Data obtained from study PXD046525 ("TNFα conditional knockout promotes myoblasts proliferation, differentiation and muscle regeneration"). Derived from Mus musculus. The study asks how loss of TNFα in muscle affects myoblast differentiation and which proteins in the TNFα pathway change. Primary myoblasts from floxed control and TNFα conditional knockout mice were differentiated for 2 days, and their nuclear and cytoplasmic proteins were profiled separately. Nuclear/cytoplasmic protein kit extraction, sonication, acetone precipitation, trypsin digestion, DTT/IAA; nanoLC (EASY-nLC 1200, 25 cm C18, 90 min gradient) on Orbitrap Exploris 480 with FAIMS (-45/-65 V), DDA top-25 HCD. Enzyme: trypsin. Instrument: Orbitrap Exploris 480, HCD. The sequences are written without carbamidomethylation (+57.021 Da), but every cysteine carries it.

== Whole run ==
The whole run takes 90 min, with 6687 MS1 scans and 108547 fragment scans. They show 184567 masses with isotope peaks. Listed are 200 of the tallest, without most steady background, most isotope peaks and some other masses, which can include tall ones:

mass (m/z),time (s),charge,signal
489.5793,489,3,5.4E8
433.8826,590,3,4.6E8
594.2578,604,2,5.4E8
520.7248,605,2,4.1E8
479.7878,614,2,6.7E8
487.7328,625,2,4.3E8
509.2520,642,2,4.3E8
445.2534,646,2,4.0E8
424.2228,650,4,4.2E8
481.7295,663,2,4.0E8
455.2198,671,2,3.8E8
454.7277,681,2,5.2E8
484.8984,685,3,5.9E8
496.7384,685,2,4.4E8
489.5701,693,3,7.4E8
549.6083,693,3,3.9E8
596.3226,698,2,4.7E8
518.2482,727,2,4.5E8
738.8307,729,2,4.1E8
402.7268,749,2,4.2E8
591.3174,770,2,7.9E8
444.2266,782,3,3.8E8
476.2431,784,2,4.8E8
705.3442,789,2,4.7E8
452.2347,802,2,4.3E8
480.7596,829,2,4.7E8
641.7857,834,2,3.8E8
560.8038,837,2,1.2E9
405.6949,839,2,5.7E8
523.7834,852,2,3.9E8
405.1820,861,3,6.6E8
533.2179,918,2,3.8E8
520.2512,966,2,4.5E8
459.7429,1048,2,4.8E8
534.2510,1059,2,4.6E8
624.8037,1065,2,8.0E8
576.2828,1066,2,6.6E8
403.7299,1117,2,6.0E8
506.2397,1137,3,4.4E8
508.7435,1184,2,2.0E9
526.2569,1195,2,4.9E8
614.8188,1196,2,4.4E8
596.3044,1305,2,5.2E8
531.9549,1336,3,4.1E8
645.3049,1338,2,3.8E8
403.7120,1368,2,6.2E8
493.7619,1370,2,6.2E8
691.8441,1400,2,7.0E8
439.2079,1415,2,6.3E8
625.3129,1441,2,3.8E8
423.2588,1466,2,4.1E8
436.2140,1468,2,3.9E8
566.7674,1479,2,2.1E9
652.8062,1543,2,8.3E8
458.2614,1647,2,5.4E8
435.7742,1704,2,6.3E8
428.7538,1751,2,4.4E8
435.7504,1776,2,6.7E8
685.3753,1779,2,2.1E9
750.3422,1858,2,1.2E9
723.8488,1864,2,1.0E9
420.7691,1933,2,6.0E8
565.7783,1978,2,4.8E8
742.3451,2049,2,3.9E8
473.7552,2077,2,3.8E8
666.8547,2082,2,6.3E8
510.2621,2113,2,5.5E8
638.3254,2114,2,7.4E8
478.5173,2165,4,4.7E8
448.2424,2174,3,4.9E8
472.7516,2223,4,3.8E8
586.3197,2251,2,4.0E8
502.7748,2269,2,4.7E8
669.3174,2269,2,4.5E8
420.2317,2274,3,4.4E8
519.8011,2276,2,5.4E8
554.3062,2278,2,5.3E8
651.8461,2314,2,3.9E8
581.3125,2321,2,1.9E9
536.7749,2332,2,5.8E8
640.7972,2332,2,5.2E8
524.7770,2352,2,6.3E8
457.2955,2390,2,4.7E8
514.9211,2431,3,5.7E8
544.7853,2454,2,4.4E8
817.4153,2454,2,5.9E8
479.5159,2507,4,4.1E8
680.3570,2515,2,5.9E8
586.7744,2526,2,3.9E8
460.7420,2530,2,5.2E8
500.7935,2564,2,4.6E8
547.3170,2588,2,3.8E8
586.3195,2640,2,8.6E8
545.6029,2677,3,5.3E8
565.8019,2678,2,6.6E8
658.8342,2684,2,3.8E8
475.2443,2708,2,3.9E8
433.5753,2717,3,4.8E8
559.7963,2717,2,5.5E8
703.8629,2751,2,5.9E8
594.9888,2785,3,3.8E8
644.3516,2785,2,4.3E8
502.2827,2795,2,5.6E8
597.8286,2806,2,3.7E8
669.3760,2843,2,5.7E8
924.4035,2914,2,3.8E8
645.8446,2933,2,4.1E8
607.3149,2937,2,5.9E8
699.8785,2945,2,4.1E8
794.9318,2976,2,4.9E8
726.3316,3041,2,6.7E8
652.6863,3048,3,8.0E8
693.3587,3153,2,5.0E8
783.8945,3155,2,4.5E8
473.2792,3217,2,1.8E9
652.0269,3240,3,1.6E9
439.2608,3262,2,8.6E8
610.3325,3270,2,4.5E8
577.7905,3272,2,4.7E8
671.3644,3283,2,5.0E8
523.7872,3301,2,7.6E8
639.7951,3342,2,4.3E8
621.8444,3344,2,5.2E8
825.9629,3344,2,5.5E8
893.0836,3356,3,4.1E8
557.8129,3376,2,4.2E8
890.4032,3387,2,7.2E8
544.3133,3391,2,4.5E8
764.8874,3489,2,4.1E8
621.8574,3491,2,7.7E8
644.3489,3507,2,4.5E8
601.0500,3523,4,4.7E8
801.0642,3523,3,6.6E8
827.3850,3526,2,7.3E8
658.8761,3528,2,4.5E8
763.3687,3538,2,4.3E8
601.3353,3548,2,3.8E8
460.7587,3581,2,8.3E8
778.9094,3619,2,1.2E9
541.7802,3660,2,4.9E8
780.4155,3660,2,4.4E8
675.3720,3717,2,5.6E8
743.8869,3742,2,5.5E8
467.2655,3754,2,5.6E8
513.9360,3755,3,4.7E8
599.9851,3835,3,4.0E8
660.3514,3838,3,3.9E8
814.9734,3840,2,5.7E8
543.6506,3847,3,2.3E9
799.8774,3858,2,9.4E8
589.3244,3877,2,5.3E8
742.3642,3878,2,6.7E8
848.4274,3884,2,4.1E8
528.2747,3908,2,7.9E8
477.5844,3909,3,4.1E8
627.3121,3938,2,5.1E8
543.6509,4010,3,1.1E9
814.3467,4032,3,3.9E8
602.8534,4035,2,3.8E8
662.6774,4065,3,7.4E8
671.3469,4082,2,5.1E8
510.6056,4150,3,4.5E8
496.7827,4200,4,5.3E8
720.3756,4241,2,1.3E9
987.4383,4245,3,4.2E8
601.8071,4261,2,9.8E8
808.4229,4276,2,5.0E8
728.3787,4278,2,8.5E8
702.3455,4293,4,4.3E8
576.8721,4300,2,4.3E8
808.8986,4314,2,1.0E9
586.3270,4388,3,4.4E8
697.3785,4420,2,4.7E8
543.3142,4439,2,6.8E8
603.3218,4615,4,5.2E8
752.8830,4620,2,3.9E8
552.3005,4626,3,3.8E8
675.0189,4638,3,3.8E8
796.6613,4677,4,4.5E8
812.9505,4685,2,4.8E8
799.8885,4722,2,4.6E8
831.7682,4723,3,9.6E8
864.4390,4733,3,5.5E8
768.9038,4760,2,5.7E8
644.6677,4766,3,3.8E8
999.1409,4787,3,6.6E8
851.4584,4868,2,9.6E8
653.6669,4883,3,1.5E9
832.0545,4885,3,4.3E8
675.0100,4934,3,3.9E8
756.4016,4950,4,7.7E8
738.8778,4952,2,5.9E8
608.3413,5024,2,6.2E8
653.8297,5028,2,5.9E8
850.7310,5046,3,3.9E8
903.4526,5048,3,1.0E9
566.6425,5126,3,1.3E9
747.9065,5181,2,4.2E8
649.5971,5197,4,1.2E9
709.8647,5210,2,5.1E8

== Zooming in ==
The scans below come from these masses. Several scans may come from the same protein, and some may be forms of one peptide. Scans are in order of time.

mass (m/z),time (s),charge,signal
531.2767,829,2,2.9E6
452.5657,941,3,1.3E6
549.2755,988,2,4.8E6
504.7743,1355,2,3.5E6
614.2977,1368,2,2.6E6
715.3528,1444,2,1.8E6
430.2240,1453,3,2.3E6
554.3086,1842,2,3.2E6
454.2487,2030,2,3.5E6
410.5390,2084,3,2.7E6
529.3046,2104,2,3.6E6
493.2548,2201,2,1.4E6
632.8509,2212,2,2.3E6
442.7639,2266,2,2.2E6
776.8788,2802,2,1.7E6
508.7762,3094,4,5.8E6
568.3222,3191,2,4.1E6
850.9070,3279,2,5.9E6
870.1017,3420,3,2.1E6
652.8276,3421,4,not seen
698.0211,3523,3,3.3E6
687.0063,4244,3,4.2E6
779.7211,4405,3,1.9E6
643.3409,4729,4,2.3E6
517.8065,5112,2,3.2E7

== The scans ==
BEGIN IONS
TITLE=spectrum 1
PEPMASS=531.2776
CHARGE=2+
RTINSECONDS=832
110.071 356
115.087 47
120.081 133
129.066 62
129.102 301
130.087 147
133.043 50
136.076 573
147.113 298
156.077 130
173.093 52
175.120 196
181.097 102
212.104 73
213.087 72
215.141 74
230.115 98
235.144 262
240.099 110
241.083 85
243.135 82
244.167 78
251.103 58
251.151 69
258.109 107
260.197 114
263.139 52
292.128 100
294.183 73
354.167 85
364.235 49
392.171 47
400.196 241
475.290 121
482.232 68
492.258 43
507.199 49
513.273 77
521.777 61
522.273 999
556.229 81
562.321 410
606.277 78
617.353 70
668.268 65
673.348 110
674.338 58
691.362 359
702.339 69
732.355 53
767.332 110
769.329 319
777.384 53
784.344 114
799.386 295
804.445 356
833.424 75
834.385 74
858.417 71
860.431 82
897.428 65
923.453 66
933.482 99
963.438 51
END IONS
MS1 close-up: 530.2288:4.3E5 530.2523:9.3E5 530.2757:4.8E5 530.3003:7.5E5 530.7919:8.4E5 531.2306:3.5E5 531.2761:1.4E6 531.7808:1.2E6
Top hit: QELESSQLK - 0.99
From: Golgb1 protein (Golgb1, B2RWW2)
Marked peaks: [(129.102, "y(1)-H2O"), (130.087, "y(1)-NH3"), (147.113, "y(1)"), (215.141, "int(EL-CO)"), (230.115, "a(2)"), (240.099, "b(2)-H2O"), (241.083, "b(2)-NH3"), (243.135, "int(EL)"), (258.109, "b(2)"), (260.197, "y(2)"), (354.167, "b(3)-NH3"), (475.290, "y(4)"), (522.273, "p-H2O 2+"), (562.321, "y(5)"), (673.348, "y(6)-H2O"), (674.338, "y(6)-NH3"), (691.362, "y(6)"), (784.344, "b(7)-H2O"), (804.445, "y(7)"), (897.428, "b(8)-H2O"), (933.482, "y(8)")]

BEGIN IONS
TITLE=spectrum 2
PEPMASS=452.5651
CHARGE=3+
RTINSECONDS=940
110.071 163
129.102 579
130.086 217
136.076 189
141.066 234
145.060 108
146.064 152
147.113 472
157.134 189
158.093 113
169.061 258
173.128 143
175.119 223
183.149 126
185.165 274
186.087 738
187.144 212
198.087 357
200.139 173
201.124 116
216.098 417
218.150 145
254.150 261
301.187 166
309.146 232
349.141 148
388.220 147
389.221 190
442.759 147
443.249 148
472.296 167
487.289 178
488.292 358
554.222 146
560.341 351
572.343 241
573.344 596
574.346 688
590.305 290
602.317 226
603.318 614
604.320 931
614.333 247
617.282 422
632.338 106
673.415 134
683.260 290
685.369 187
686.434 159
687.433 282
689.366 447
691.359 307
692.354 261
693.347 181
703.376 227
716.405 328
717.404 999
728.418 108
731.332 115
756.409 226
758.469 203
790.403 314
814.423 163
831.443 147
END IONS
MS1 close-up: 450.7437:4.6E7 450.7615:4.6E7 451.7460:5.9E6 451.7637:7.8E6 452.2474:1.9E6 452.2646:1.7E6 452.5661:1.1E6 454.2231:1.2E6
Top hit: DHATEELGDLKK - 0.90
From: Golgb1 protein (Golgb1, B2RWW2)
Marked peaks: [(110.071, "immonium H"), (129.102, "y(1)-H2O"), (130.086, "y(1)-NH3"), (147.113, "y(1)"), (554.222, "b(5)"), (560.341, "y(5)"), (673.415, "y(6)"), (683.260, "b(6)")]

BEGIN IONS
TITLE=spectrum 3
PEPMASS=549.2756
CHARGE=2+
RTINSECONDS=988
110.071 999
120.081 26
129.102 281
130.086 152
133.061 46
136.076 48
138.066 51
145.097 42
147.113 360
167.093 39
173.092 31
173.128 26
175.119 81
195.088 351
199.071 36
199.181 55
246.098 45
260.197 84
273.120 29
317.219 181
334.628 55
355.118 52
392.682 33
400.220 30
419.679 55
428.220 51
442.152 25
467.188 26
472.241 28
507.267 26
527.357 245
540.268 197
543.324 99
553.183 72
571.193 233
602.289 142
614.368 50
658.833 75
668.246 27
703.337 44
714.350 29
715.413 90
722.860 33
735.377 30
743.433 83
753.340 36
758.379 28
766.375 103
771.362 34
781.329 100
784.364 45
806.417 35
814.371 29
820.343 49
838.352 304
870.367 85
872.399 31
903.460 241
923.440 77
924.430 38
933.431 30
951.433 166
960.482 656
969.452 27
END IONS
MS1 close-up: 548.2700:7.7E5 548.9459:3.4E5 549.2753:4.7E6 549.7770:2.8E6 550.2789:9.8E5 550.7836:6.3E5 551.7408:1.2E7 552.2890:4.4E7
Top hit: HGCSEPLGLK - 0.99
From: Lactadherin (Mfge8, P21956)
Marked peaks: [(110.071, "immonium H"), (129.102, "y(1)-H2O"), (130.086, "y(1)-NH3"), (147.113, "y(1)"), (167.093, "a(2)"), (195.088, "b(2)"), (260.197, "y(2)"), (317.219, "y(3)"), (334.628, "b(6) 2+"), (355.118, "b(3)"), (419.679, "b(8) 2+"), (442.152, "b(4)"), (527.357, "y(5)"), (540.268, "p-H2O 2+"), (553.183, "b(5)-H2O"), (571.193, "b(5)"), (668.246, "b(6)"), (743.433, "y(7)"), (753.340, "a(7)"), (781.329, "b(7)"), (820.343, "b(8)-H2O"), (838.352, "b(8)"), (903.460, "y(8)"), (923.440, "a(9)"), (933.431, "b(9)-H2O"), (951.433, "b(9)"), (960.482, "y(9)")]

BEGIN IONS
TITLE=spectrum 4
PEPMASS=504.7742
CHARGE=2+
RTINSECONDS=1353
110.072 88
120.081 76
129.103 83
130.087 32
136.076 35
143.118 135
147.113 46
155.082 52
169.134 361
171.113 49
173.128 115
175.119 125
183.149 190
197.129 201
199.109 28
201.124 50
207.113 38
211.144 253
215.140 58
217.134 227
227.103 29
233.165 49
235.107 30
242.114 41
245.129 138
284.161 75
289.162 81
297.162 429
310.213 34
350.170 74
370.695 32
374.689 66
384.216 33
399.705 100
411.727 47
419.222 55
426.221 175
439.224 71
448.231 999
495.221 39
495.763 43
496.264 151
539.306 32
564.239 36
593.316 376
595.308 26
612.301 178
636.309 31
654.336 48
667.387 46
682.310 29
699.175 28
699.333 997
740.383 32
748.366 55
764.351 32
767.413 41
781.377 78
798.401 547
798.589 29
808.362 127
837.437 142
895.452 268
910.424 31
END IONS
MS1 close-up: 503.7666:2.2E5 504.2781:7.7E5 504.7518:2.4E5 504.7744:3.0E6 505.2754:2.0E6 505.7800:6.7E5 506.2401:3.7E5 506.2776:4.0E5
Top hit: LPVSWHNR - 0.99
From: Lactadherin (Mfge8, P21956)
Marked peaks: [(110.072, "immonium H"), (169.134, "int(PV-CO)"), (175.119, "y(1)"), (183.149, "a(2)"), (197.129, "int(PV)"), (211.144, "b(2)"), (284.161, "int(PVS)"), (289.162, "y(2)"), (310.213, "b(3)"), (350.170, "y(5) 2+"), (399.705, "y(6) 2+"), (426.221, "y(3)"), (439.224, "y(7)-H2O 2+"), (448.231, "y(7) 2+"), (495.763, "p-H2O 2+"), (496.264, "p-NH3 2+"), (612.301, "y(4)"), (682.310, "y(5)-NH3"), (699.333, "y(5)"), (781.377, "y(6)-NH3"), (798.401, "y(6)"), (895.452, "y(7)")]

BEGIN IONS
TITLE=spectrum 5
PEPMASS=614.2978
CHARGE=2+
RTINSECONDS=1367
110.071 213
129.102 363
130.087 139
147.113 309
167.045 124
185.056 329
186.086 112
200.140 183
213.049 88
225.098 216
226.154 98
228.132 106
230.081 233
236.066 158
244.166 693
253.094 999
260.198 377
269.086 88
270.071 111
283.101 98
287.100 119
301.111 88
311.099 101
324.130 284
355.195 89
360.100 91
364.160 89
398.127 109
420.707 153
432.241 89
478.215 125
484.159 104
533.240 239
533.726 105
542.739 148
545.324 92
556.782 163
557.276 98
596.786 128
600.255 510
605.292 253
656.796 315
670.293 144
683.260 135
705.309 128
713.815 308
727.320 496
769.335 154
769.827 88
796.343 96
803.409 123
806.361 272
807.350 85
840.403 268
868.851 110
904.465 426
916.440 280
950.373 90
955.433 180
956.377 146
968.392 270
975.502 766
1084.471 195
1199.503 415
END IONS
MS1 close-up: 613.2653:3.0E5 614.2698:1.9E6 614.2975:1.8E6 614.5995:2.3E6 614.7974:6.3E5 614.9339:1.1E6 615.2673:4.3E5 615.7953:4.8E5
Against scan 2, the neutral mass is about 128.09 Da lighter. Shared peaks include scan 2's b(6) and y(1). Moved by the same mass: scan 2's y(5) to 432.241 (y(4) here), y(6) to 545.324 (y(5) here).
Top hit: DHATEELGDLK - 0.99
From: Golgb1 protein (Golgb1, B2RWW2)
Marked peaks: [(110.071, "immonium H"), (129.102, "y(1)-H2O"), (130.087, "y(1)-NH3"), (147.113, "y(1)"), (225.098, "a(2)"), (253.094, "b(2)"), (260.198, "y(2)"), (324.130, "b(3)"), (432.241, "y(4)"), (545.324, "y(5)"), (556.782, "y(10) 2+"), (605.292, "p-H2O 2+"), (683.260, "b(6)"), (796.343, "b(7)"), (803.409, "y(7)"), (904.465, "y(8)"), (950.373, "b(9)-H2O"), (968.392, "b(9)"), (975.502, "y(9)")]

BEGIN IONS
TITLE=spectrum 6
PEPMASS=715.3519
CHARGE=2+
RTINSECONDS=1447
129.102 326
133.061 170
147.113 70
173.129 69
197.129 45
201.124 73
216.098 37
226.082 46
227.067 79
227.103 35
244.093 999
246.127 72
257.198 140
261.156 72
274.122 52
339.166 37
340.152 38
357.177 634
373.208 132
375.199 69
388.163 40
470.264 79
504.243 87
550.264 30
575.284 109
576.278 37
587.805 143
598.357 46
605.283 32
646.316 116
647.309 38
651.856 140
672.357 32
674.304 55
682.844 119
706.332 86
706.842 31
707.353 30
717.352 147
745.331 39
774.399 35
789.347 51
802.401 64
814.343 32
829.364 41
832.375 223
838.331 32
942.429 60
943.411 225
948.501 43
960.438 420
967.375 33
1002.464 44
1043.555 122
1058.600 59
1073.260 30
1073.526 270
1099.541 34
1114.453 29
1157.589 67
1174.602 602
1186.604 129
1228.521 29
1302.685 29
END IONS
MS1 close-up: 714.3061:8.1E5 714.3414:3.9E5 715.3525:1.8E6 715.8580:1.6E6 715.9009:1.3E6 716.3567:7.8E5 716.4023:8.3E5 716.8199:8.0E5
Top hit: DQLIQDAAAENNK - 0.99
From: Golgb1 protein (Golgb1, B2RWW2)
Marked peaks: [(129.102, "y(1)-H2O"), (147.113, "y(1)"), (216.098, "a(2)"), (226.082, "b(2)-H2O"), (227.067, "b(2)-NH3"), (244.093, "b(2)"), (261.156, "y(2)"), (339.166, "b(3)-H2O"), (340.152, "b(3)-NH3"), (357.177, "b(3)"), (375.199, "y(3)"), (470.264, "b(4)"), (504.243, "y(4)"), (575.284, "y(5)"), (646.316, "y(6)"), (706.842, "p-NH3 2+"), (717.352, "y(7)"), (832.375, "y(8)"), (942.429, "y(9)-H2O"), (943.411, "y(9)-NH3"), (960.438, "y(9)"), (1073.526, "y(10)"), (1186.604, "y(11)")]

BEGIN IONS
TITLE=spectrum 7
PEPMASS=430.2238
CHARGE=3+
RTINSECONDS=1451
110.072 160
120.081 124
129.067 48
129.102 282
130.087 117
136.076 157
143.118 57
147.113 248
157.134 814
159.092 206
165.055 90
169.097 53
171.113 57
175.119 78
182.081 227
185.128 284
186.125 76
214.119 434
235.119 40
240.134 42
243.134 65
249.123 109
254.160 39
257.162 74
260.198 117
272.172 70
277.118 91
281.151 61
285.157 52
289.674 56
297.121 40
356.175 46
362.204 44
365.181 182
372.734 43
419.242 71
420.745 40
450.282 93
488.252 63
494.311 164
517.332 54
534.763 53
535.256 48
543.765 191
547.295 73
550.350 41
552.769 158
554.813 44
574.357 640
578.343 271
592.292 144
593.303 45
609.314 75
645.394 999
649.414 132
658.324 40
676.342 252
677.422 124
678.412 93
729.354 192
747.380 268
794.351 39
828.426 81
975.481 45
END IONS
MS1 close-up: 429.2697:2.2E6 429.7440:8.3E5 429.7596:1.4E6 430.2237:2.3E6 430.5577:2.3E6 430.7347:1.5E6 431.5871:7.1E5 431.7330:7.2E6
Top hit: ALEFVHTESQK - 0.99
From: Golgb1 protein (Golgb1, B2RWW2)
Marked peaks: [(110.072, "immonium H"), (120.081, "immonium F"), (129.102, "y(1)-H2O"), (130.087, "y(1)-NH3"), (147.113, "y(1)"), (157.134, "a(2)"), (185.128, "b(2)"), (257.162, "y(2)-H2O"), (356.175, "y(6)-H2O 2+"), (362.204, "y(3)"), (365.181, "y(6) 2+"), (488.252, "y(8) 2+"), (543.765, "y(9)-H2O 2+"), (552.769, "y(9) 2+"), (592.292, "y(5)"), (609.314, "y(10) 2+"), (729.354, "y(6)"), (828.426, "y(7)"), (975.481, "y(8)")]

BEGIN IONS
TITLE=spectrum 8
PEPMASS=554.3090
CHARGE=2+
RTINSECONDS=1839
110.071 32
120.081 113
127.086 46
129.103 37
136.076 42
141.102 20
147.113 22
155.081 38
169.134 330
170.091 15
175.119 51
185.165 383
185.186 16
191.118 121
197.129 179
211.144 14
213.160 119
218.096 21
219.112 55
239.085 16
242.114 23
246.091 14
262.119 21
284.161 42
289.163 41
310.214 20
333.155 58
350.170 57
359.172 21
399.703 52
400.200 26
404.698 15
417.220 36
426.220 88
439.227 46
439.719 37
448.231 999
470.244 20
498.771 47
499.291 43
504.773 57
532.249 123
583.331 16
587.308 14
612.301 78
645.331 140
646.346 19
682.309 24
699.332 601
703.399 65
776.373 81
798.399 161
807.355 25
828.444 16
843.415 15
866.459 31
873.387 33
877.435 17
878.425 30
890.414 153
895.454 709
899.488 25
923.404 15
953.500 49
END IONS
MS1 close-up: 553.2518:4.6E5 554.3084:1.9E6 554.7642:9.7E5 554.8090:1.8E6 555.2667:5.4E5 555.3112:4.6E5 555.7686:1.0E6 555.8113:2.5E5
Compared with scan 4, the neutral mass is about 99.07 Da heavier. Shared peaks include that scan's y(3), y(4), y(5), y(5) 2+, y(6), y(6) 2+, y(7) and y(7) 2+. Moved by the same mass: scan 4's b(2) to 310.214 (b(3) here).
Top hit: VLPVSWHNR - 0.99
From: Lactadherin (Mfge8, P21956)
Marked peaks: [(110.071, "immonium H"), (169.134, "int(PV-CO)"), (175.119, "y(1)"), (185.165, "a(2)"), (197.129, "int(PV)"), (211.144, "int(LP)"), (213.160, "b(2)"), (284.161, "int(PVS)"), (289.163, "y(2)"), (310.214, "b(3)"), (350.170, "y(5) 2+"), (399.703, "y(6) 2+"), (426.220, "y(3)"), (439.227, "y(7)-H2O 2+"), (439.719, "y(7)-NH3 2+"), (448.231, "y(7) 2+"), (470.244, "int(PVSW)"), (504.773, "y(8) 2+"), (612.301, "y(4)"), (682.309, "y(5)-NH3"), (699.332, "y(5)"), (798.399, "y(6)"), (878.425, "y(7)-NH3"), (895.454, "y(7)")]

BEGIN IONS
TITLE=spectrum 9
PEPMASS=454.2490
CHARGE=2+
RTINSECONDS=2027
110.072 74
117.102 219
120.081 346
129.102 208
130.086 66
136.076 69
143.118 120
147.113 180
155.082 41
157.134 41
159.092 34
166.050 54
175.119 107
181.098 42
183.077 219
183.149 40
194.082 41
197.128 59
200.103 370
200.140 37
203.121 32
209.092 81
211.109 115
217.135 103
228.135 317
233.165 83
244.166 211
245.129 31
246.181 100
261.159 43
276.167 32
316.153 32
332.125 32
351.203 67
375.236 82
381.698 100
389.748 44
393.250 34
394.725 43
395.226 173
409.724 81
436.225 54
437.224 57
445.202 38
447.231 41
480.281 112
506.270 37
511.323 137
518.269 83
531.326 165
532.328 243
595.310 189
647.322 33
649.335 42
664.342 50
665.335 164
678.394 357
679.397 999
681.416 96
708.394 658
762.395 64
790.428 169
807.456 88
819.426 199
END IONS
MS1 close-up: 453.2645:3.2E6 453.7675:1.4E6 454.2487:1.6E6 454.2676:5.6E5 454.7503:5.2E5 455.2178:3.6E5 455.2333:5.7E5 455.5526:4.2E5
Top hit: AQLDSFVK - 0.99
From: Golgb1 protein (Golgb1, B2RWW2)
Marked peaks: [(120.081, "immonium F"), (129.102, "y(1)-H2O"), (130.086, "y(1)-NH3"), (147.113, "y(1)"), (183.077, "b(2)-NH3"), (200.103, "b(2)"), (246.181, "y(2)"), (316.153, "int(LDS)"), (393.250, "y(3)"), (409.724, "y(7)-H2O 2+"), (480.281, "y(4)"), (595.310, "y(5)"), (708.394, "y(6)"), (819.426, "y(7)-NH3")]
Looks chimeric with: FPFAANSR/2 at m/z 455.23, with y(1) 175.119, b(2) 245.129, y(4) 447.231, y(5) 518.269, y(6) 665.335, y(7) 762.395

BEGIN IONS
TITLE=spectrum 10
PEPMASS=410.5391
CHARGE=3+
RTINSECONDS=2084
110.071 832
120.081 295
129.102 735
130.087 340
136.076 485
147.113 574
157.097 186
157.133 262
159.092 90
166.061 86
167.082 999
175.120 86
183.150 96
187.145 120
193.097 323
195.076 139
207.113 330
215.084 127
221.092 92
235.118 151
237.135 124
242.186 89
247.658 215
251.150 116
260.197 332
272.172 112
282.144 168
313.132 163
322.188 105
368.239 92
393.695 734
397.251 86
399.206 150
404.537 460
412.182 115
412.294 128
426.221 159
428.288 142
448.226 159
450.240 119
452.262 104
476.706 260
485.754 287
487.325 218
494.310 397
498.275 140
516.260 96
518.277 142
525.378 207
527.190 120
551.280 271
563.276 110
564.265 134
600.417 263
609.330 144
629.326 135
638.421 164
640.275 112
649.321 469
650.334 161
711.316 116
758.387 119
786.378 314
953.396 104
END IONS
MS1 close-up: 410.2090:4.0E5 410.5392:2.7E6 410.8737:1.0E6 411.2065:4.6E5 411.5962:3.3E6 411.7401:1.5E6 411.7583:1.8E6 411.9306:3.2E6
Top hit: QMAIHMEELK - 0.99
From: Golgb1 protein (Golgb1, B2RWW2)
Marked peaks: [(110.071, "immonium H"), (129.102, "y(1)-H2O"), (130.087, "y(1)-NH3"), (147.113, "y(1)"), (242.186, "y(2)-H2O"), (251.150, "int(IH)"), (260.197, "y(2)"), (282.144, "b(5)-H2O 2+"), (313.132, "b(3)-H2O"), (322.188, "int(AIH)"), (393.695, "y(6) 2+"), (404.537, "p-H2O 3+"), (412.182, "b(7)-H2O 2+"), (426.221, "b(4)-H2O"), (450.240, "y(7) 2+"), (476.706, "b(8)-H2O 2+"), (485.754, "y(8) 2+"), (518.277, "y(4)"), (527.190, "int(HMEE)"), (551.280, "y(9) 2+"), (563.276, "b(5)-H2O"), (564.265, "b(5)-NH3"), (649.321, "y(5)"), (786.378, "y(6)"), (953.396, "b(8)-NH3")]

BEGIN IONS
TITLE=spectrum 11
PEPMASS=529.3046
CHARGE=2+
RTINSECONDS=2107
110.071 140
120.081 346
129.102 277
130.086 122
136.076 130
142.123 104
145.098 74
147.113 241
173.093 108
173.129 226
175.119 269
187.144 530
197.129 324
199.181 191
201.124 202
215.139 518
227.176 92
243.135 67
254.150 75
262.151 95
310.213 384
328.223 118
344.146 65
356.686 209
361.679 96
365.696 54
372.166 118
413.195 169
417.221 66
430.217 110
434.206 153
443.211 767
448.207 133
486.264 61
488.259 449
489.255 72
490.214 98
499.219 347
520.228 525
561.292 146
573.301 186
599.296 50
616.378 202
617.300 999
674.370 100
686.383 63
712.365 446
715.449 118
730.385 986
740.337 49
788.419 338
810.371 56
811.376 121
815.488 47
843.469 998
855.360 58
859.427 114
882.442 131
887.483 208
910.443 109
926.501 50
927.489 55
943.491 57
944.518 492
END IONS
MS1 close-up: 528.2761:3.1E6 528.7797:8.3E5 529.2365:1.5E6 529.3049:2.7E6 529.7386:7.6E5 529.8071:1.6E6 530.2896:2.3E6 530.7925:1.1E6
Top hit: ITLLEAQNR - 0.99
From: Golgb1 protein (Golgb1, B2RWW2)
Marked peaks: [(175.119, "y(1)"), (187.144, "a(2)"), (197.129, "b(2)-H2O"), (199.181, "int(LL-CO)"), (215.139, "b(2)"), (227.176, "int(LL)"), (243.135, "int(LE)"), (310.213, "b(3)-H2O"), (328.223, "b(3)"), (365.696, "y(6) 2+"), (417.221, "y(3)"), (488.259, "y(4)"), (599.296, "y(5)-H2O"), (617.300, "y(5)"), (730.385, "y(6)"), (843.469, "y(7)"), (926.501, "y(8)-H2O"), (927.489, "y(8)-NH3"), (944.518, "y(8)")]
Looks chimeric with: ATVNLLGDEK/2 at m/z 530.29, with y(1) 147.113, b(2) 173.093, y(4) 448.207, y(5) 561.292, y(6) 674.370, y(7) 788.419, y(8) 887.483

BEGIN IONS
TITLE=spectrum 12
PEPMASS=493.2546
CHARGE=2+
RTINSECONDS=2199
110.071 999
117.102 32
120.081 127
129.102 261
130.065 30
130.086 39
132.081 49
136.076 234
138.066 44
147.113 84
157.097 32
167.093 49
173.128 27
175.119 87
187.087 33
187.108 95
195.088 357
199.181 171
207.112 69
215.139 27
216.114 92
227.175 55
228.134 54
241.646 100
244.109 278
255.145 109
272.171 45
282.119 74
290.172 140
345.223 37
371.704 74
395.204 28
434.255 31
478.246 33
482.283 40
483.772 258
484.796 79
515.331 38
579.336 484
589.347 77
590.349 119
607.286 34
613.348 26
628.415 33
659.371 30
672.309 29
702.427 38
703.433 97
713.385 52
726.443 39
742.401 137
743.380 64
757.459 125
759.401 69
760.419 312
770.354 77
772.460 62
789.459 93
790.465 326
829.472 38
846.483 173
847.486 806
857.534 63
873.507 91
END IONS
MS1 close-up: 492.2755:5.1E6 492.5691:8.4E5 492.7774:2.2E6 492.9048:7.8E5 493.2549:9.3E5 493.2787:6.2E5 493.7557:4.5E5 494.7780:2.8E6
Top hit: GWYPHLGR - 0.95
From: Lactadherin (Mfge8, P21956)
Marked peaks: [(110.071, "immonium H"), (136.076, "immonium Y"), (175.119, "y(1)"), (216.114, "a(2)"), (241.646, "y(4) 2+"), (244.109, "b(2)"), (290.172, "y(5) 2+"), (345.223, "y(3)"), (371.704, "y(6) 2+"), (482.283, "y(4)"), (579.336, "y(5)"), (742.401, "y(6)")]

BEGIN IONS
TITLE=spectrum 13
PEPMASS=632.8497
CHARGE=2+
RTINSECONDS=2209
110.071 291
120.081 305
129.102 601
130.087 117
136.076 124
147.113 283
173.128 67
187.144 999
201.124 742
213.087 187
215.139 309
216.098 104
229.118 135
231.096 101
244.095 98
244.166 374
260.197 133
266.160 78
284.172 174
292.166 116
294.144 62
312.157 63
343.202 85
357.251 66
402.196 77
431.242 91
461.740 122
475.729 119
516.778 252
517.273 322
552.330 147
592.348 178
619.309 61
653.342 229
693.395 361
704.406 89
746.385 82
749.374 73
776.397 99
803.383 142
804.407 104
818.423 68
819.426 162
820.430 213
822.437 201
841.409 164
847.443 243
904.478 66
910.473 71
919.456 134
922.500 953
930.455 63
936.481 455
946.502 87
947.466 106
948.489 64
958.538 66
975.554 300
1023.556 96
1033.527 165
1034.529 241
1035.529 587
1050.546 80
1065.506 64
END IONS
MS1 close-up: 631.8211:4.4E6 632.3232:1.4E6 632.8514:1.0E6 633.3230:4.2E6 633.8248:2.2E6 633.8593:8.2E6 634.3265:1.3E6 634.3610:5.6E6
Top hit: TLQPELDALHK - 0.99
From: Golgb1 protein (Golgb1, B2RWW2)
Marked peaks: [(110.071, "immonium H"), (129.102, "y(1)-H2O"), (130.087, "y(1)-NH3"), (147.113, "y(1)"), (187.144, "a(2)"), (215.139, "b(2)"), (266.160, "y(2)-H2O"), (284.172, "y(2)"), (292.166, "y(5) 2+"), (343.202, "b(3)"), (516.778, "y(9)-H2O 2+"), (517.273, "y(9)-NH3 2+"), (922.500, "y(8)"), (1033.527, "y(9)-NH3")]
Looks chimeric with: ETVNETGFQLK/2 at m/z 633.32, with b(2) 231.096, y(2) 260.197, y(5) 592.348, y(6) 693.395, y(7) 822.437, y(8) 936.481

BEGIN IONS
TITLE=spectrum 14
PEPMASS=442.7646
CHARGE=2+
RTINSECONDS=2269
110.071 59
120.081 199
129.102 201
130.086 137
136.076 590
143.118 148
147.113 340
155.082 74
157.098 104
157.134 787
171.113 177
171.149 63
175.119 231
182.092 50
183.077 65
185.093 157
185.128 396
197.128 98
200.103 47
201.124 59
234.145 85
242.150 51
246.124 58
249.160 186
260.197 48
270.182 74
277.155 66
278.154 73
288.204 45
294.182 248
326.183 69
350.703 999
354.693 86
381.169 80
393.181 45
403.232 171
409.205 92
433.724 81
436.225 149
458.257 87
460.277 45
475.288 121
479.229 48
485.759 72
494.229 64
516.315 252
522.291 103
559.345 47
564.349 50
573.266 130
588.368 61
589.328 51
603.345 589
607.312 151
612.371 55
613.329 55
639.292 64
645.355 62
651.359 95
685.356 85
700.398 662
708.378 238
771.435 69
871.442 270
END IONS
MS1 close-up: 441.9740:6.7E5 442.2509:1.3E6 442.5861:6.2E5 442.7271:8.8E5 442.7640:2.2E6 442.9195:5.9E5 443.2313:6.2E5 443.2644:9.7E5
Top hit: LAPSILDR - 0.99
From: Protein kish-A (Tmem167a, Q9CR64)
Marked peaks: [(157.098, "int(PS-CO)"), (157.134, "a(2)"), (175.119, "y(1)"), (185.093, "int(PS)"), (185.128, "b(2)"), (201.124, "int(SI)"), (350.703, "y(6) 2+"), (403.232, "y(3)"), (516.315, "y(4)"), (603.345, "y(5)"), (700.398, "y(6)"), (771.435, "y(7)")]

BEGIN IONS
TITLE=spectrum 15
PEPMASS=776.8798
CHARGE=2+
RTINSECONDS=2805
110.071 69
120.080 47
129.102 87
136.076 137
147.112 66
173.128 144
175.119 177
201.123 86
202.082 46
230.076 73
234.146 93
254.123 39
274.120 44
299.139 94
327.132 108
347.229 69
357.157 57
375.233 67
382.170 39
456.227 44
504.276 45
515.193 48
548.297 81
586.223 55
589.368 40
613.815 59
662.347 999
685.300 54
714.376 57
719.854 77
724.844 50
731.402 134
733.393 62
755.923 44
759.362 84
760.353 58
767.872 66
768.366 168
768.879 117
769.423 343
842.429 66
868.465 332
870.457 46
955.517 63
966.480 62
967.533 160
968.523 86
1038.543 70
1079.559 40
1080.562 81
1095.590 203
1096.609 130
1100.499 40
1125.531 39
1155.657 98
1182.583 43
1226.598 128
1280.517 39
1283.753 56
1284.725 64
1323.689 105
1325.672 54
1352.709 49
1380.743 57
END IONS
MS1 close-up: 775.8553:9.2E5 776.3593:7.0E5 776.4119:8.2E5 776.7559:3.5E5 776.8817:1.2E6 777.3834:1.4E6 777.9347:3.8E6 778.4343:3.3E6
Top hit: NDPMGAVHNIESLR - 0.99
From: Mitochondrial chaperone BCS1 (Bcs1l, Q9CZP5)
Marked peaks: [(110.071, "immonium H"), (173.128, "int(SL-CO)"), (175.119, "y(1)"), (201.123, "int(SL)"), (202.082, "a(2)"), (230.076, "b(2)"), (299.139, "a(3)"), (327.132, "b(3)"), (357.157, "int(PMGA)"), (375.233, "y(3)"), (456.227, "int(PMGAV)"), (504.276, "y(4)"), (515.193, "b(5)"), (548.297, "y(10) 2+"), (586.223, "b(6)"), (613.815, "y(11) 2+"), (662.347, "y(12) 2+"), (685.300, "b(7)"), (714.376, "y(6)-NH3"), (719.854, "y(13) 2+"), (731.402, "y(6)"), (767.872, "p-H2O 2+"), (768.366, "p-NH3 2+"), (868.465, "y(7)"), (967.533, "y(8)"), (1095.590, "y(10)"), (1323.689, "y(12)")]

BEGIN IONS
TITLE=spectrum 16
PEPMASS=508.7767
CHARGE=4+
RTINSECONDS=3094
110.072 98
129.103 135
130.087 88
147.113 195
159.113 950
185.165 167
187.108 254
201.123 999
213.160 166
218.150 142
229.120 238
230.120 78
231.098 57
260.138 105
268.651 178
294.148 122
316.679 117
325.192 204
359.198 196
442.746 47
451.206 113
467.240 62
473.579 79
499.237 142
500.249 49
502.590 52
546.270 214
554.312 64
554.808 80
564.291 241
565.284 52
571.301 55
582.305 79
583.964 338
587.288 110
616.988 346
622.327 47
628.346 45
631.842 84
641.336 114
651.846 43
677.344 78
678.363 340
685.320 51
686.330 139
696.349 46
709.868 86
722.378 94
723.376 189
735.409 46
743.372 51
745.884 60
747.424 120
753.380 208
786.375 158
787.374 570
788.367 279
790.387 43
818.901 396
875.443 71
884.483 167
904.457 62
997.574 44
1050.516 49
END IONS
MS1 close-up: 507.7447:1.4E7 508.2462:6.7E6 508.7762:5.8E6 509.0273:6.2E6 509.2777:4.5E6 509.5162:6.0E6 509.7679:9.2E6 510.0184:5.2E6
Top hit: AQHNLLTEQIHSLSIEAK - 0.90
From: Golgb1 protein (Golgb1, B2RWW2)
Marked peaks: [(110.072, "immonium H"), (129.103, "y(1)-H2O"), (130.087, "y(1)-NH3"), (147.113, "y(1)"), (201.123, "y(2)-NH3"), (218.150, "y(2)"), (442.746, "y(8) 2+"), (451.206, "b(4)"), (554.312, "y(10)-H2O 2+"), (554.808, "y(10)-NH3 2+"), (564.291, "b(5)"), (678.363, "y(12) 2+"), (747.424, "y(7)"), (884.483, "y(8)"), (997.574, "y(9)")]

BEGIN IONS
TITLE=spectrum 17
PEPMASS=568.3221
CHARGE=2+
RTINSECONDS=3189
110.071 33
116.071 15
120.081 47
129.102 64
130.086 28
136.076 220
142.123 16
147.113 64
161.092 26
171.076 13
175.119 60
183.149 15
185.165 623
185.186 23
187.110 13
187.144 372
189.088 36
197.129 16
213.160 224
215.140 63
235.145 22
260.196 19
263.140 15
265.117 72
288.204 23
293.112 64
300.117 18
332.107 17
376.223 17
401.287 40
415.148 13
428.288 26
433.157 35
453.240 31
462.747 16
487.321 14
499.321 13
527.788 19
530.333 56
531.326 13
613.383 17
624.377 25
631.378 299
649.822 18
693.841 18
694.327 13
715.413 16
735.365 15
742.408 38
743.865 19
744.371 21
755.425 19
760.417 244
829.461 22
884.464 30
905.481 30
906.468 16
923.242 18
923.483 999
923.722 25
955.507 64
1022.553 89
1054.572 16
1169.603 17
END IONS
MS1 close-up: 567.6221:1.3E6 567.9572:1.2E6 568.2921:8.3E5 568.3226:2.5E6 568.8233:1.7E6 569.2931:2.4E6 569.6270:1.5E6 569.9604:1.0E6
Top hit: LVYETELLR - 0.99
From: Golgb1 protein (Golgb1, B2RWW2)
Marked peaks: [(136.076, "immonium Y"), (175.119, "y(1)"), (185.165, "a(2)"), (213.160, "b(2)"), (235.145, "int(VY-CO)"), (263.140, "int(VY)"), (265.117, "int(YE-CO)"), (288.204, "y(2)"), (293.112, "int(YE)"), (376.223, "b(3)"), (401.287, "y(3)"), (453.240, "y(7)-H2O 2+"), (530.333, "y(4)"), (631.378, "y(5)"), (742.408, "y(6)-H2O"), (760.417, "y(6)"), (905.481, "y(7)-H2O"), (923.483, "y(7)"), (1022.553, "y(8)")]
Looks chimeric with: TITSEDVAEMHNILK/3 at m/z 567.62, with y(1) 147.113, b(2) 215.140, y(2) 260.196, y(4) 487.321, y(6) 755.425, y(7) 884.464, y(8) 955.507, y(9) 1054.572, y(10) 1169.603

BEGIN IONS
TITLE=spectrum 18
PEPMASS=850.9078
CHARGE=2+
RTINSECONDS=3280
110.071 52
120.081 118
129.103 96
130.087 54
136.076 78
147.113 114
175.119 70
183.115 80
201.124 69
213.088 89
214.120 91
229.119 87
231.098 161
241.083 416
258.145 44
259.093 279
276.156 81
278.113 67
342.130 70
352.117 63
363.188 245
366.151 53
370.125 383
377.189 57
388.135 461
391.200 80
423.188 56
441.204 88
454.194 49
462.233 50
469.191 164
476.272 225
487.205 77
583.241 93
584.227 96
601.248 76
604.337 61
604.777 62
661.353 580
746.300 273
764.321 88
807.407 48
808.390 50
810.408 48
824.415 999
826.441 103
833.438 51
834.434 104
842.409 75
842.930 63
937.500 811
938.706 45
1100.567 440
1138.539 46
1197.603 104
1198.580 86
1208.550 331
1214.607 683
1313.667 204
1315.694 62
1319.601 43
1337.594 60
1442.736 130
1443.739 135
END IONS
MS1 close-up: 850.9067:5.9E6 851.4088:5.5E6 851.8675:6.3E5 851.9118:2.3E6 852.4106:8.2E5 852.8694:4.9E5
Top hit: EEEVNYLYGQLSEK - 0.99
From: Golgb1 protein (Golgb1, B2RWW2)
Marked peaks: [(129.103, "y(1)-H2O"), (130.087, "y(1)-NH3"), (136.076, "immonium Y"), (147.113, "y(1)"), (183.115, "int(LS-H2O)"), (201.124, "int(LS)"), (214.120, "int(VN)"), (229.119, "int(EV)"), (231.098, "a(2)"), (241.083, "b(2)-H2O"), (258.145, "y(2)-H2O"), (259.093, "b(2)"), (276.156, "y(2)"), (278.113, "int(NY)"), (363.188, "y(3)"), (370.125, "b(3)-H2O"), (388.135, "b(3)"), (391.200, "int(NYL)"), (462.233, "int(LYGQ)"), (469.191, "b(4)-H2O"), (476.272, "y(4)"), (487.205, "b(4)"), (583.241, "b(5)-H2O"), (584.227, "b(5)-NH3"), (601.248, "b(5)"), (604.337, "y(5)"), (661.353, "y(6)"), (746.300, "b(6)-H2O"), (824.415, "y(7)"), (937.500, "y(8)"), (1100.567, "y(9)"), (1214.607, "y(10)"), (1313.667, "y(11)")]

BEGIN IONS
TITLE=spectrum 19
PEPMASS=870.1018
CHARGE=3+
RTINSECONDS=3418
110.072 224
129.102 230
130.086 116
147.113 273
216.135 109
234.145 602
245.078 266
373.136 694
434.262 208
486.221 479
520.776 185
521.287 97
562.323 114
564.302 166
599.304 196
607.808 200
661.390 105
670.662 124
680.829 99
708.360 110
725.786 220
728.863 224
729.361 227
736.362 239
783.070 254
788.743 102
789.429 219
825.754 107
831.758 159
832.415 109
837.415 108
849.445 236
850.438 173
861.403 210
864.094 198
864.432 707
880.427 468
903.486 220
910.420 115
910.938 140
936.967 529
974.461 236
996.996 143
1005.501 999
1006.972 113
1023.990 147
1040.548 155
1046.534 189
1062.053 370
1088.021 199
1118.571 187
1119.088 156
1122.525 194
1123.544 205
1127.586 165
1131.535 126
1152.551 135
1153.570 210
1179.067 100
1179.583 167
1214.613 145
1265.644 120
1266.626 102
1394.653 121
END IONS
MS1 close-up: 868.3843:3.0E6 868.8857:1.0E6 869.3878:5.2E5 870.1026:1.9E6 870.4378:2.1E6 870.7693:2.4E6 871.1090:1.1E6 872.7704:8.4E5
Top hit: DEQLLHLSSELESSHNQVQSISK - 0.99
From: Golgb1 protein (Golgb1, B2RWW2)
Marked peaks: [(110.072, "immonium H"), (129.102, "y(1)-H2O"), (130.086, "y(1)-NH3"), (147.113, "y(1)"), (216.135, "y(2)-H2O"), (234.145, "y(2)"), (245.078, "b(2)"), (373.136, "b(3)"), (434.262, "y(4)"), (486.221, "b(4)"), (520.776, "y(9) 2+"), (562.323, "y(5)"), (564.302, "y(10) 2+"), (599.304, "b(5)"), (607.808, "y(11) 2+"), (661.390, "y(6)"), (728.863, "y(13) 2+"), (729.361, "y(13) 2+ isotope"), (736.362, "b(6)"), (788.743, "y(21) 3+"), (831.758, "y(22) 3+"), (832.415, "b(7)-NH3"), (849.445, "b(7)"), (864.094, "p-H2O 3+"), (864.432, "p-NH3 3+"), (880.427, "y(16) 2+"), (903.486, "y(8)"), (910.420, "b(16) 2+"), (936.967, "y(17) 2+"), (974.461, "b(17) 2+"), (996.996, "y(18)-NH3 2+"), (1005.501, "y(18) 2+"), (1023.990, "b(18) 2+"), (1040.548, "y(9)"), (1062.053, "y(19) 2+"), (1088.021, "b(19) 2+"), (1118.571, "y(20) 2+"), (1122.525, "b(20)-H2O 2+"), (1127.586, "y(10)"), (1131.535, "b(20) 2+"), (1152.551, "b(10)"), (1179.067, "b(21)-H2O 2+"), (1179.583, "b(21)-NH3 2+"), (1214.613, "y(11)"), (1265.644, "b(11)")]

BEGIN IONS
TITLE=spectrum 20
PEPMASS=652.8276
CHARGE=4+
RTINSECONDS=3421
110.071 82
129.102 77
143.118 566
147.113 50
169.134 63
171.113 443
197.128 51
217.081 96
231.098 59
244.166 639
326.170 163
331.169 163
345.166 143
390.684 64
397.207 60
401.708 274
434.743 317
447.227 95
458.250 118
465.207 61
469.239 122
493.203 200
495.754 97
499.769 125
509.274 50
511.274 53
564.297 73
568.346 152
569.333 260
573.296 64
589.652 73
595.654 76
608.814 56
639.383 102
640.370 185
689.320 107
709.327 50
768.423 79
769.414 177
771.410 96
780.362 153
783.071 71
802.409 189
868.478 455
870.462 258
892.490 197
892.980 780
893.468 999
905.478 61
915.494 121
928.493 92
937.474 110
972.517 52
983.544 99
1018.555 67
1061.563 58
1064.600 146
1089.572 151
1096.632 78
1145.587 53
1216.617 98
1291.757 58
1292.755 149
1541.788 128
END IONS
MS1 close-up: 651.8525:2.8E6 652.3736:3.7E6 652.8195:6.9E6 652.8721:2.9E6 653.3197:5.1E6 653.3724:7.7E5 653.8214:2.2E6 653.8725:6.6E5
Top hit: DEQLLHLSSELESSHNQVQSISK - 0.60; else anything else - 0.40
From: Golgb1 protein (Golgb1, B2RWW2), if the peptide is right
Marked peaks: [(110.071, "immonium H"), (129.102, "y(1)-H2O"), (147.113, "y(1)"), (217.081, "a(2)"), (564.297, "y(10) 2+"), (689.320, "b(12)-NH3 2+")]
Looks chimeric with: VAPEEHPVLLTEAPLNPK/3 at m/z 652.03, with b(2) 171.113, y(2) 244.166, b(4) 397.207, y(5) 568.346, y(6) 639.383, y(7) 768.423, b(9) 972.517, y(12) 1291.757

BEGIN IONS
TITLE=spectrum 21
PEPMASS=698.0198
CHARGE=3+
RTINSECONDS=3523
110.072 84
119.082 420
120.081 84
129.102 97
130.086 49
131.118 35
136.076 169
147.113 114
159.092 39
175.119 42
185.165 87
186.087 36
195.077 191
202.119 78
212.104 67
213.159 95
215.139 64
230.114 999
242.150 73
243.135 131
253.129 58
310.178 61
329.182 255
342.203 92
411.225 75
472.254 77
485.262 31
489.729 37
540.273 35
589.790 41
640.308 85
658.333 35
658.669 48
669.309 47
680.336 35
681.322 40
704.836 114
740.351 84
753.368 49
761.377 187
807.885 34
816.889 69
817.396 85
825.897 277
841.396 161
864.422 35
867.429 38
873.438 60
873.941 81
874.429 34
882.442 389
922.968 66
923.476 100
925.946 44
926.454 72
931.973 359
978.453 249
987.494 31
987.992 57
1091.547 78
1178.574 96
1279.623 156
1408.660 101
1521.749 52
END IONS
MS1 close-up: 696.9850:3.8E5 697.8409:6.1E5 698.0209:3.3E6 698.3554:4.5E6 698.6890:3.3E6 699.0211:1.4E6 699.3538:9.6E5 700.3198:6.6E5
Top hit: TQVLELETSLHTAEETYK - 0.99
From: Golgb1 protein (Golgb1, B2RWW2)
Marked peaks: [(110.072, "immonium H"), (129.102, "y(1)-H2O"), (130.086, "y(1)-NH3"), (136.076, "immonium Y"), (147.113, "y(1)"), (185.165, "int(VL-CO)"), (202.119, "a(2)"), (212.104, "b(2)-H2O"), (213.159, "int(VL)"), (215.139, "int(LE-CO)"), (230.114, "b(2)"), (243.135, "int(LE)"), (310.178, "y(2)"), (329.182, "b(3)"), (342.203, "int(VLE)"), (411.225, "y(3)"), (485.262, "int(LELE)"), (489.729, "y(8) 2+"), (540.273, "y(4)"), (589.790, "y(10) 2+"), (640.308, "y(11) 2+"), (669.309, "y(5)"), (704.836, "y(12) 2+"), (740.351, "y(6)"), (761.377, "y(13) 2+"), (816.889, "y(14)-H2O 2+"), (817.396, "y(14)-NH3 2+"), (825.897, "y(14) 2+"), (841.396, "y(7)"), (873.438, "y(15)-H2O 2+"), (873.941, "y(15)-H2O 2+ isotope"), (882.442, "y(15) 2+"), (922.968, "y(16)-H2O 2+"), (923.476, "y(16)-H2O 2+ isotope"), (931.973, "y(16) 2+"), (978.453, "y(8)"), (987.494, "y(17)-NH3 2+"), (987.992, "y(17)-NH3 2+ isotope"), (1091.547, "y(9)"), (1178.574, "y(10)"), (1279.623, "y(11)"), (1408.660, "y(12)"), (1521.749, "y(13)")]

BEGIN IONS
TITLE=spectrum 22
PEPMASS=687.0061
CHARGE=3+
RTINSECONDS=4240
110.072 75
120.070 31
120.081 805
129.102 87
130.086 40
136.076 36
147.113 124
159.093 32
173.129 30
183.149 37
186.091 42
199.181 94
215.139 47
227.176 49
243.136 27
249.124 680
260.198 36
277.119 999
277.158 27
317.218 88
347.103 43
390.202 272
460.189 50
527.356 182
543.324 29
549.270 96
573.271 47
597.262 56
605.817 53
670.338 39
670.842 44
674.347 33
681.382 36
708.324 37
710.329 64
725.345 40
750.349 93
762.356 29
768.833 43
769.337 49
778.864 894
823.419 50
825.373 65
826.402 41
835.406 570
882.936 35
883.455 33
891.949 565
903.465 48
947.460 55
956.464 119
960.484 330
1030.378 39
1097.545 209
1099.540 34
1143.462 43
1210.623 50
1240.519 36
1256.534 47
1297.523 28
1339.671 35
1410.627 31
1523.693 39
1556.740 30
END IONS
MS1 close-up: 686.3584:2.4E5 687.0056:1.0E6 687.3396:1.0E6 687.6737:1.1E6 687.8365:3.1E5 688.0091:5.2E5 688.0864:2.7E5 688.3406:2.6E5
Compared with scan 3, this peptide measures about 961.46 Da heavier. Shared peaks include scan 3's y(1), y(2), y(3), y(5), y(8) and y(9).
Top hit: FELLGCELHGCSEPLGLK - 0.99
From: Lactadherin (Mfge8, P21956)
Marked peaks: [(110.072, "immonium H"), (120.081, "immonium F"), (129.102, "y(1)-H2O"), (130.086, "y(1)-NH3"), (147.113, "y(1)"), (199.181, "int(LL-CO)"), (215.139, "int(EL-CO)"), (227.176, "int(LL)"), (243.136, "int(EL)"), (249.124, "a(2)"), (260.198, "y(2)"), (277.119, "b(2)"), (317.218, "y(3)"), (347.103, "int(GCE)"), (390.202, "b(3)"), (460.189, "int(LGCE)"), (527.356, "y(5)"), (549.270, "y(10) 2+"), (605.817, "y(11) 2+"), (670.338, "y(12) 2+"), (670.842, "y(12) 2+ isotope"), (750.349, "y(13) 2+"), (778.864, "y(14) 2+"), (826.402, "y(15)-H2O 2+"), (835.406, "y(15) 2+"), (882.936, "y(16)-H2O 2+"), (891.949, "y(16) 2+"), (903.465, "y(8)"), (947.460, "y(17)-H2O 2+"), (956.464, "y(17) 2+"), (960.484, "y(9)"), (1097.545, "y(10)"), (1210.623, "y(11)"), (1339.671, "y(12)")]

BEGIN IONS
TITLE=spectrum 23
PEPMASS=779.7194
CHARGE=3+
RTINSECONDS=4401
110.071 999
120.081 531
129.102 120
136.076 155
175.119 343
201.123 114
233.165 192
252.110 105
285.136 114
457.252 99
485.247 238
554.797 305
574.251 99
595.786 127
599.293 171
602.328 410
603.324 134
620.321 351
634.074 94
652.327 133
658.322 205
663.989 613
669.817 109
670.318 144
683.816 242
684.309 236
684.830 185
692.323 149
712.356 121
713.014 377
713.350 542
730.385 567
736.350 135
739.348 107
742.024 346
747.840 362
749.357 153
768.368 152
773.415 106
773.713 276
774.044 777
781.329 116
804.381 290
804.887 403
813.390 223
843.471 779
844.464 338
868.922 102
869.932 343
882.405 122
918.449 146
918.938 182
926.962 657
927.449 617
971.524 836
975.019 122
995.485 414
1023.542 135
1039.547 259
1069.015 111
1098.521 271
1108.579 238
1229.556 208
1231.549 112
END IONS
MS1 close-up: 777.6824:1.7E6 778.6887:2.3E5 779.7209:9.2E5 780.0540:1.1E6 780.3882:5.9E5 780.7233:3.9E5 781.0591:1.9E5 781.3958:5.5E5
Top hit: LSFHNLQEEMHQLQGQLER - 0.99
From: Golgb1 protein (Golgb1, B2RWW2)
Marked peaks: [(110.071, "immonium H"), (120.081, "immonium F"), (175.119, "y(1)"), (201.123, "b(2)"), (252.110, "int(HN)"), (285.136, "int(FH)"), (457.252, "a(4)"), (485.247, "b(4)"), (554.797, "y(9) 2+"), (599.293, "b(5)"), (602.328, "y(5)"), (620.321, "y(10) 2+"), (663.989, "y(16) 3+"), (683.816, "b(11) 2+"), (684.830, "y(11) 2+"), (713.014, "y(17) 3+"), (713.350, "y(6)-NH3"), (730.385, "y(6)"), (742.024, "y(18) 3+"), (747.840, "b(12) 2+"), (749.357, "y(12) 2+"), (773.713, "p-H2O 3+"), (774.044, "p-NH3 3+"), (804.381, "b(13) 2+"), (804.887, "y(13)-NH3 2+"), (813.390, "y(13) 2+"), (843.471, "y(7)"), (869.932, "y(14) 2+"), (918.449, "y(15)-NH3 2+"), (926.962, "y(15) 2+"), (971.524, "y(8)"), (995.485, "y(16) 2+"), (1069.015, "y(17) 2+"), (1098.521, "b(9)"), (1108.579, "y(9)"), (1229.556, "b(10)")]

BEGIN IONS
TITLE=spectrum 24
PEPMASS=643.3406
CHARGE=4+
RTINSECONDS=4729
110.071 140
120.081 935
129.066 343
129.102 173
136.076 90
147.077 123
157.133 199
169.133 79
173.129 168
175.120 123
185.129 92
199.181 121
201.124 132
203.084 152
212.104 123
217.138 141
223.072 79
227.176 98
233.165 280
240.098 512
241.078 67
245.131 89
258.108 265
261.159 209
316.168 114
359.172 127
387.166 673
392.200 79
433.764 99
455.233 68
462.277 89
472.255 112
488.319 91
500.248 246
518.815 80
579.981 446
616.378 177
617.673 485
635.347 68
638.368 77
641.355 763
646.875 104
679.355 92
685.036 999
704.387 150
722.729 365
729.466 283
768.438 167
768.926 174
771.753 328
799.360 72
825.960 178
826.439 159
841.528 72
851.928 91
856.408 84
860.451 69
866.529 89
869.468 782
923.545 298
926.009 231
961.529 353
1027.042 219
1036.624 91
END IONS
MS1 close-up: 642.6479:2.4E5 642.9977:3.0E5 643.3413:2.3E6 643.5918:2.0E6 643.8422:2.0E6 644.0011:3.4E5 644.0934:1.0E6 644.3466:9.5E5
Top hit: EQFLMAISDKDQQLGHLQSLLR - 0.99
From: Golgb1 protein (Golgb1, B2RWW2)
Marked peaks: [(110.071, "immonium H"), (120.081, "immonium F"), (157.133, "int(AI-CO)"), (173.129, "int(IS-CO)"), (175.120, "y(1)"), (185.129, "int(AI)"), (199.181, "int(LL-CO)"), (201.124, "int(IS)"), (203.084, "int(MA)"), (217.138, "int(LM-CO)"), (227.176, "int(LL)"), (233.165, "int(FL-CO)"), (240.098, "b(2)-H2O"), (245.131, "int(LM)"), (258.108, "b(2)"), (261.159, "int(FL)"), (316.168, "int(LMA)"), (387.166, "b(3)-H2O"), (392.200, "int(FLM)"), (433.764, "y(7) 2+"), (462.277, "y(8) 2+"), (488.319, "y(4)"), (500.248, "b(4)-H2O"), (518.815, "y(9) 2+"), (579.981, "y(15) 3+"), (616.378, "y(5)"), (617.673, "y(16) 3+"), (638.368, "y(11)-NH3 2+"), (641.355, "y(17) 3+"), (646.875, "y(11) 2+"), (685.036, "y(18) 3+"), (704.387, "y(12) 2+"), (722.729, "y(19) 3+"), (729.466, "y(6)"), (768.438, "y(13) 2+"), (771.753, "y(20) 3+"), (825.960, "y(14) 2+"), (866.529, "y(7)"), (869.468, "y(15) 2+"), (923.545, "y(8)"), (926.009, "y(16) 2+"), (961.529, "y(17) 2+"), (1027.042, "y(18) 2+"), (1036.624, "y(9)")]

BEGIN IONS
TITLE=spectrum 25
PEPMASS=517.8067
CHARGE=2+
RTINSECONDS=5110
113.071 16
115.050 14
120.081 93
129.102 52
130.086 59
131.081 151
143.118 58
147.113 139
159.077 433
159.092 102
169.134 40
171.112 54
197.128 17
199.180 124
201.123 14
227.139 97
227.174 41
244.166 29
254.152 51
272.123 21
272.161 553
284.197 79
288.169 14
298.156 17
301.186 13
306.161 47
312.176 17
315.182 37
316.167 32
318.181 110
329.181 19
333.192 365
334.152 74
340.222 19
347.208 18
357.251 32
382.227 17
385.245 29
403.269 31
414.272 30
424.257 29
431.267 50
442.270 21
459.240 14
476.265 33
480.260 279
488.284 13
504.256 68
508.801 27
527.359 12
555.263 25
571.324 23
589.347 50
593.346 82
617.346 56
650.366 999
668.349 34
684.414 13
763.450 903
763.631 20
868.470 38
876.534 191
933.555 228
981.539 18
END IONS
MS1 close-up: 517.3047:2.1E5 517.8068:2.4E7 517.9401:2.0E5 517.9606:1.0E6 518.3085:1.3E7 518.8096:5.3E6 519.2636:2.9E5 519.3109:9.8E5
Top hit: TGLLGIFWK - 0.99
From: Protein kish-A (Tmem167a, Q9CR64)
Marked peaks: [(120.081, "immonium F"), (129.102, "y(1)-H2O"), (130.086, "y(1)-NH3"), (131.081, "a(2)"), (143.118, "int(GL-CO)"), (147.113, "y(1)"), (159.077, "b(2)"), (159.092, "immonium W"), (171.112, "int(GL)"), (199.180, "int(LL-CO)"), (227.174, "int(LL)"), (244.166, "a(3)"), (254.152, "b(3)-H2O"), (272.161, "b(3)"), (284.197, "int(GLL)"), (315.182, "y(2)-H2O"), (316.167, "y(2)-NH3"), (318.181, "int(GIF)"), (333.192, "y(2)"), (357.251, "a(4)"), (382.227, "y(6) 2+"), (385.245, "b(4)"), (414.272, "a(5)"), (424.257, "b(5)-H2O"), (431.267, "int(LGIF)"), (442.270, "b(5)"), (480.260, "y(3)"), (508.801, "p-H2O 2+"), (593.346, "y(4)"), (650.366, "y(5)"), (684.414, "b(7)-H2O"), (763.450, "y(6)"), (876.534, "y(7)"), (933.555, "y(8)")]

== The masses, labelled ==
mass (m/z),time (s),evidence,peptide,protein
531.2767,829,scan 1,QELESSQLK,Golgb1
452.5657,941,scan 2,DHATEELGDLKK,Golgb1
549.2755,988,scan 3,HGCSEPLGLK,Mfge8
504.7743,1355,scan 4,LPVSWHNR,Mfge8
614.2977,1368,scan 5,DHATEELGDLK,Golgb1
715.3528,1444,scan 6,DQLIQDAAAENNK,Golgb1
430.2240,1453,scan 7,ALEFVHTESQK,Golgb1
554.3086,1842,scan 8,VLPVSWHNR,Mfge8
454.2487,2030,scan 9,AQLDSFVK,Golgb1
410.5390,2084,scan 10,QMAIHMEELK,Golgb1
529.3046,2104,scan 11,ITLLEAQNR,Golgb1
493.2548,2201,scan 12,GWYPHLGR,Mfge8
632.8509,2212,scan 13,TLQPELDALHK,Golgb1
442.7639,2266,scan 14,LAPSILDR,Tmem167a
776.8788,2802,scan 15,NDPMGAVHNIESLR,Bcs1l
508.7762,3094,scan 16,AQHNLLTEQIHSLSIEAK,Golgb1
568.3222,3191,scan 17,LVYETELLR,Golgb1
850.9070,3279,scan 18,EEEVNYLYGQLSEK,Golgb1
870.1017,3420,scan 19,DEQLLHLSSELESSHNQVQSISK,Golgb1
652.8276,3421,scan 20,DEQLLHLSSELESSHNQVQSISK (uncertain),"Golgb1, if the peptide is right"
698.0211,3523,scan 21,TQVLELETSLHTAEETYK,Golgb1
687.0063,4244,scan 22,FELLGCELHGCSEPLGLK,Mfge8
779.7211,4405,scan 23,LSFHNLQEEMHQLQGQLER,Golgb1
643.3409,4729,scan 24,EQFLMAISDKDQQLGHLQSLLR,Golgb1
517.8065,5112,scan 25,TGLLGIFWK,Tmem167a

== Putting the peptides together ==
- Scans 1, 2, 5, 6, 7, 9, 10, 11, 13, 16, 17, 18, 19, 21, 23 and 24: 16 peptides of Golgb1 protein (Golgb1, B2RWW2). These scans cover residues 341-359, 516-524, 692-709, 790-807, 1361-1369, 1378-1388, 1394-1407, 2032-2042, 2230-2239, 2445-2452, 2483-2495, 2729-2740, 2793-2815, 2948-2969 and 3002-3010 of its 3238 residues. Scan 20 may belong here too.
- Scans 3, 4, 8, 12 and 22: 5 peptides of Lactadherin (Mfge8, P21956). These scans cover residues 298-315, 339-346 and 445-453 of its 463 residues.
- Scans 14 and 25: 2 peptides of Protein kish-A (Tmem167a, Q9CR64). These scans cover residues 27-34 and 37-45 of its 72 residues.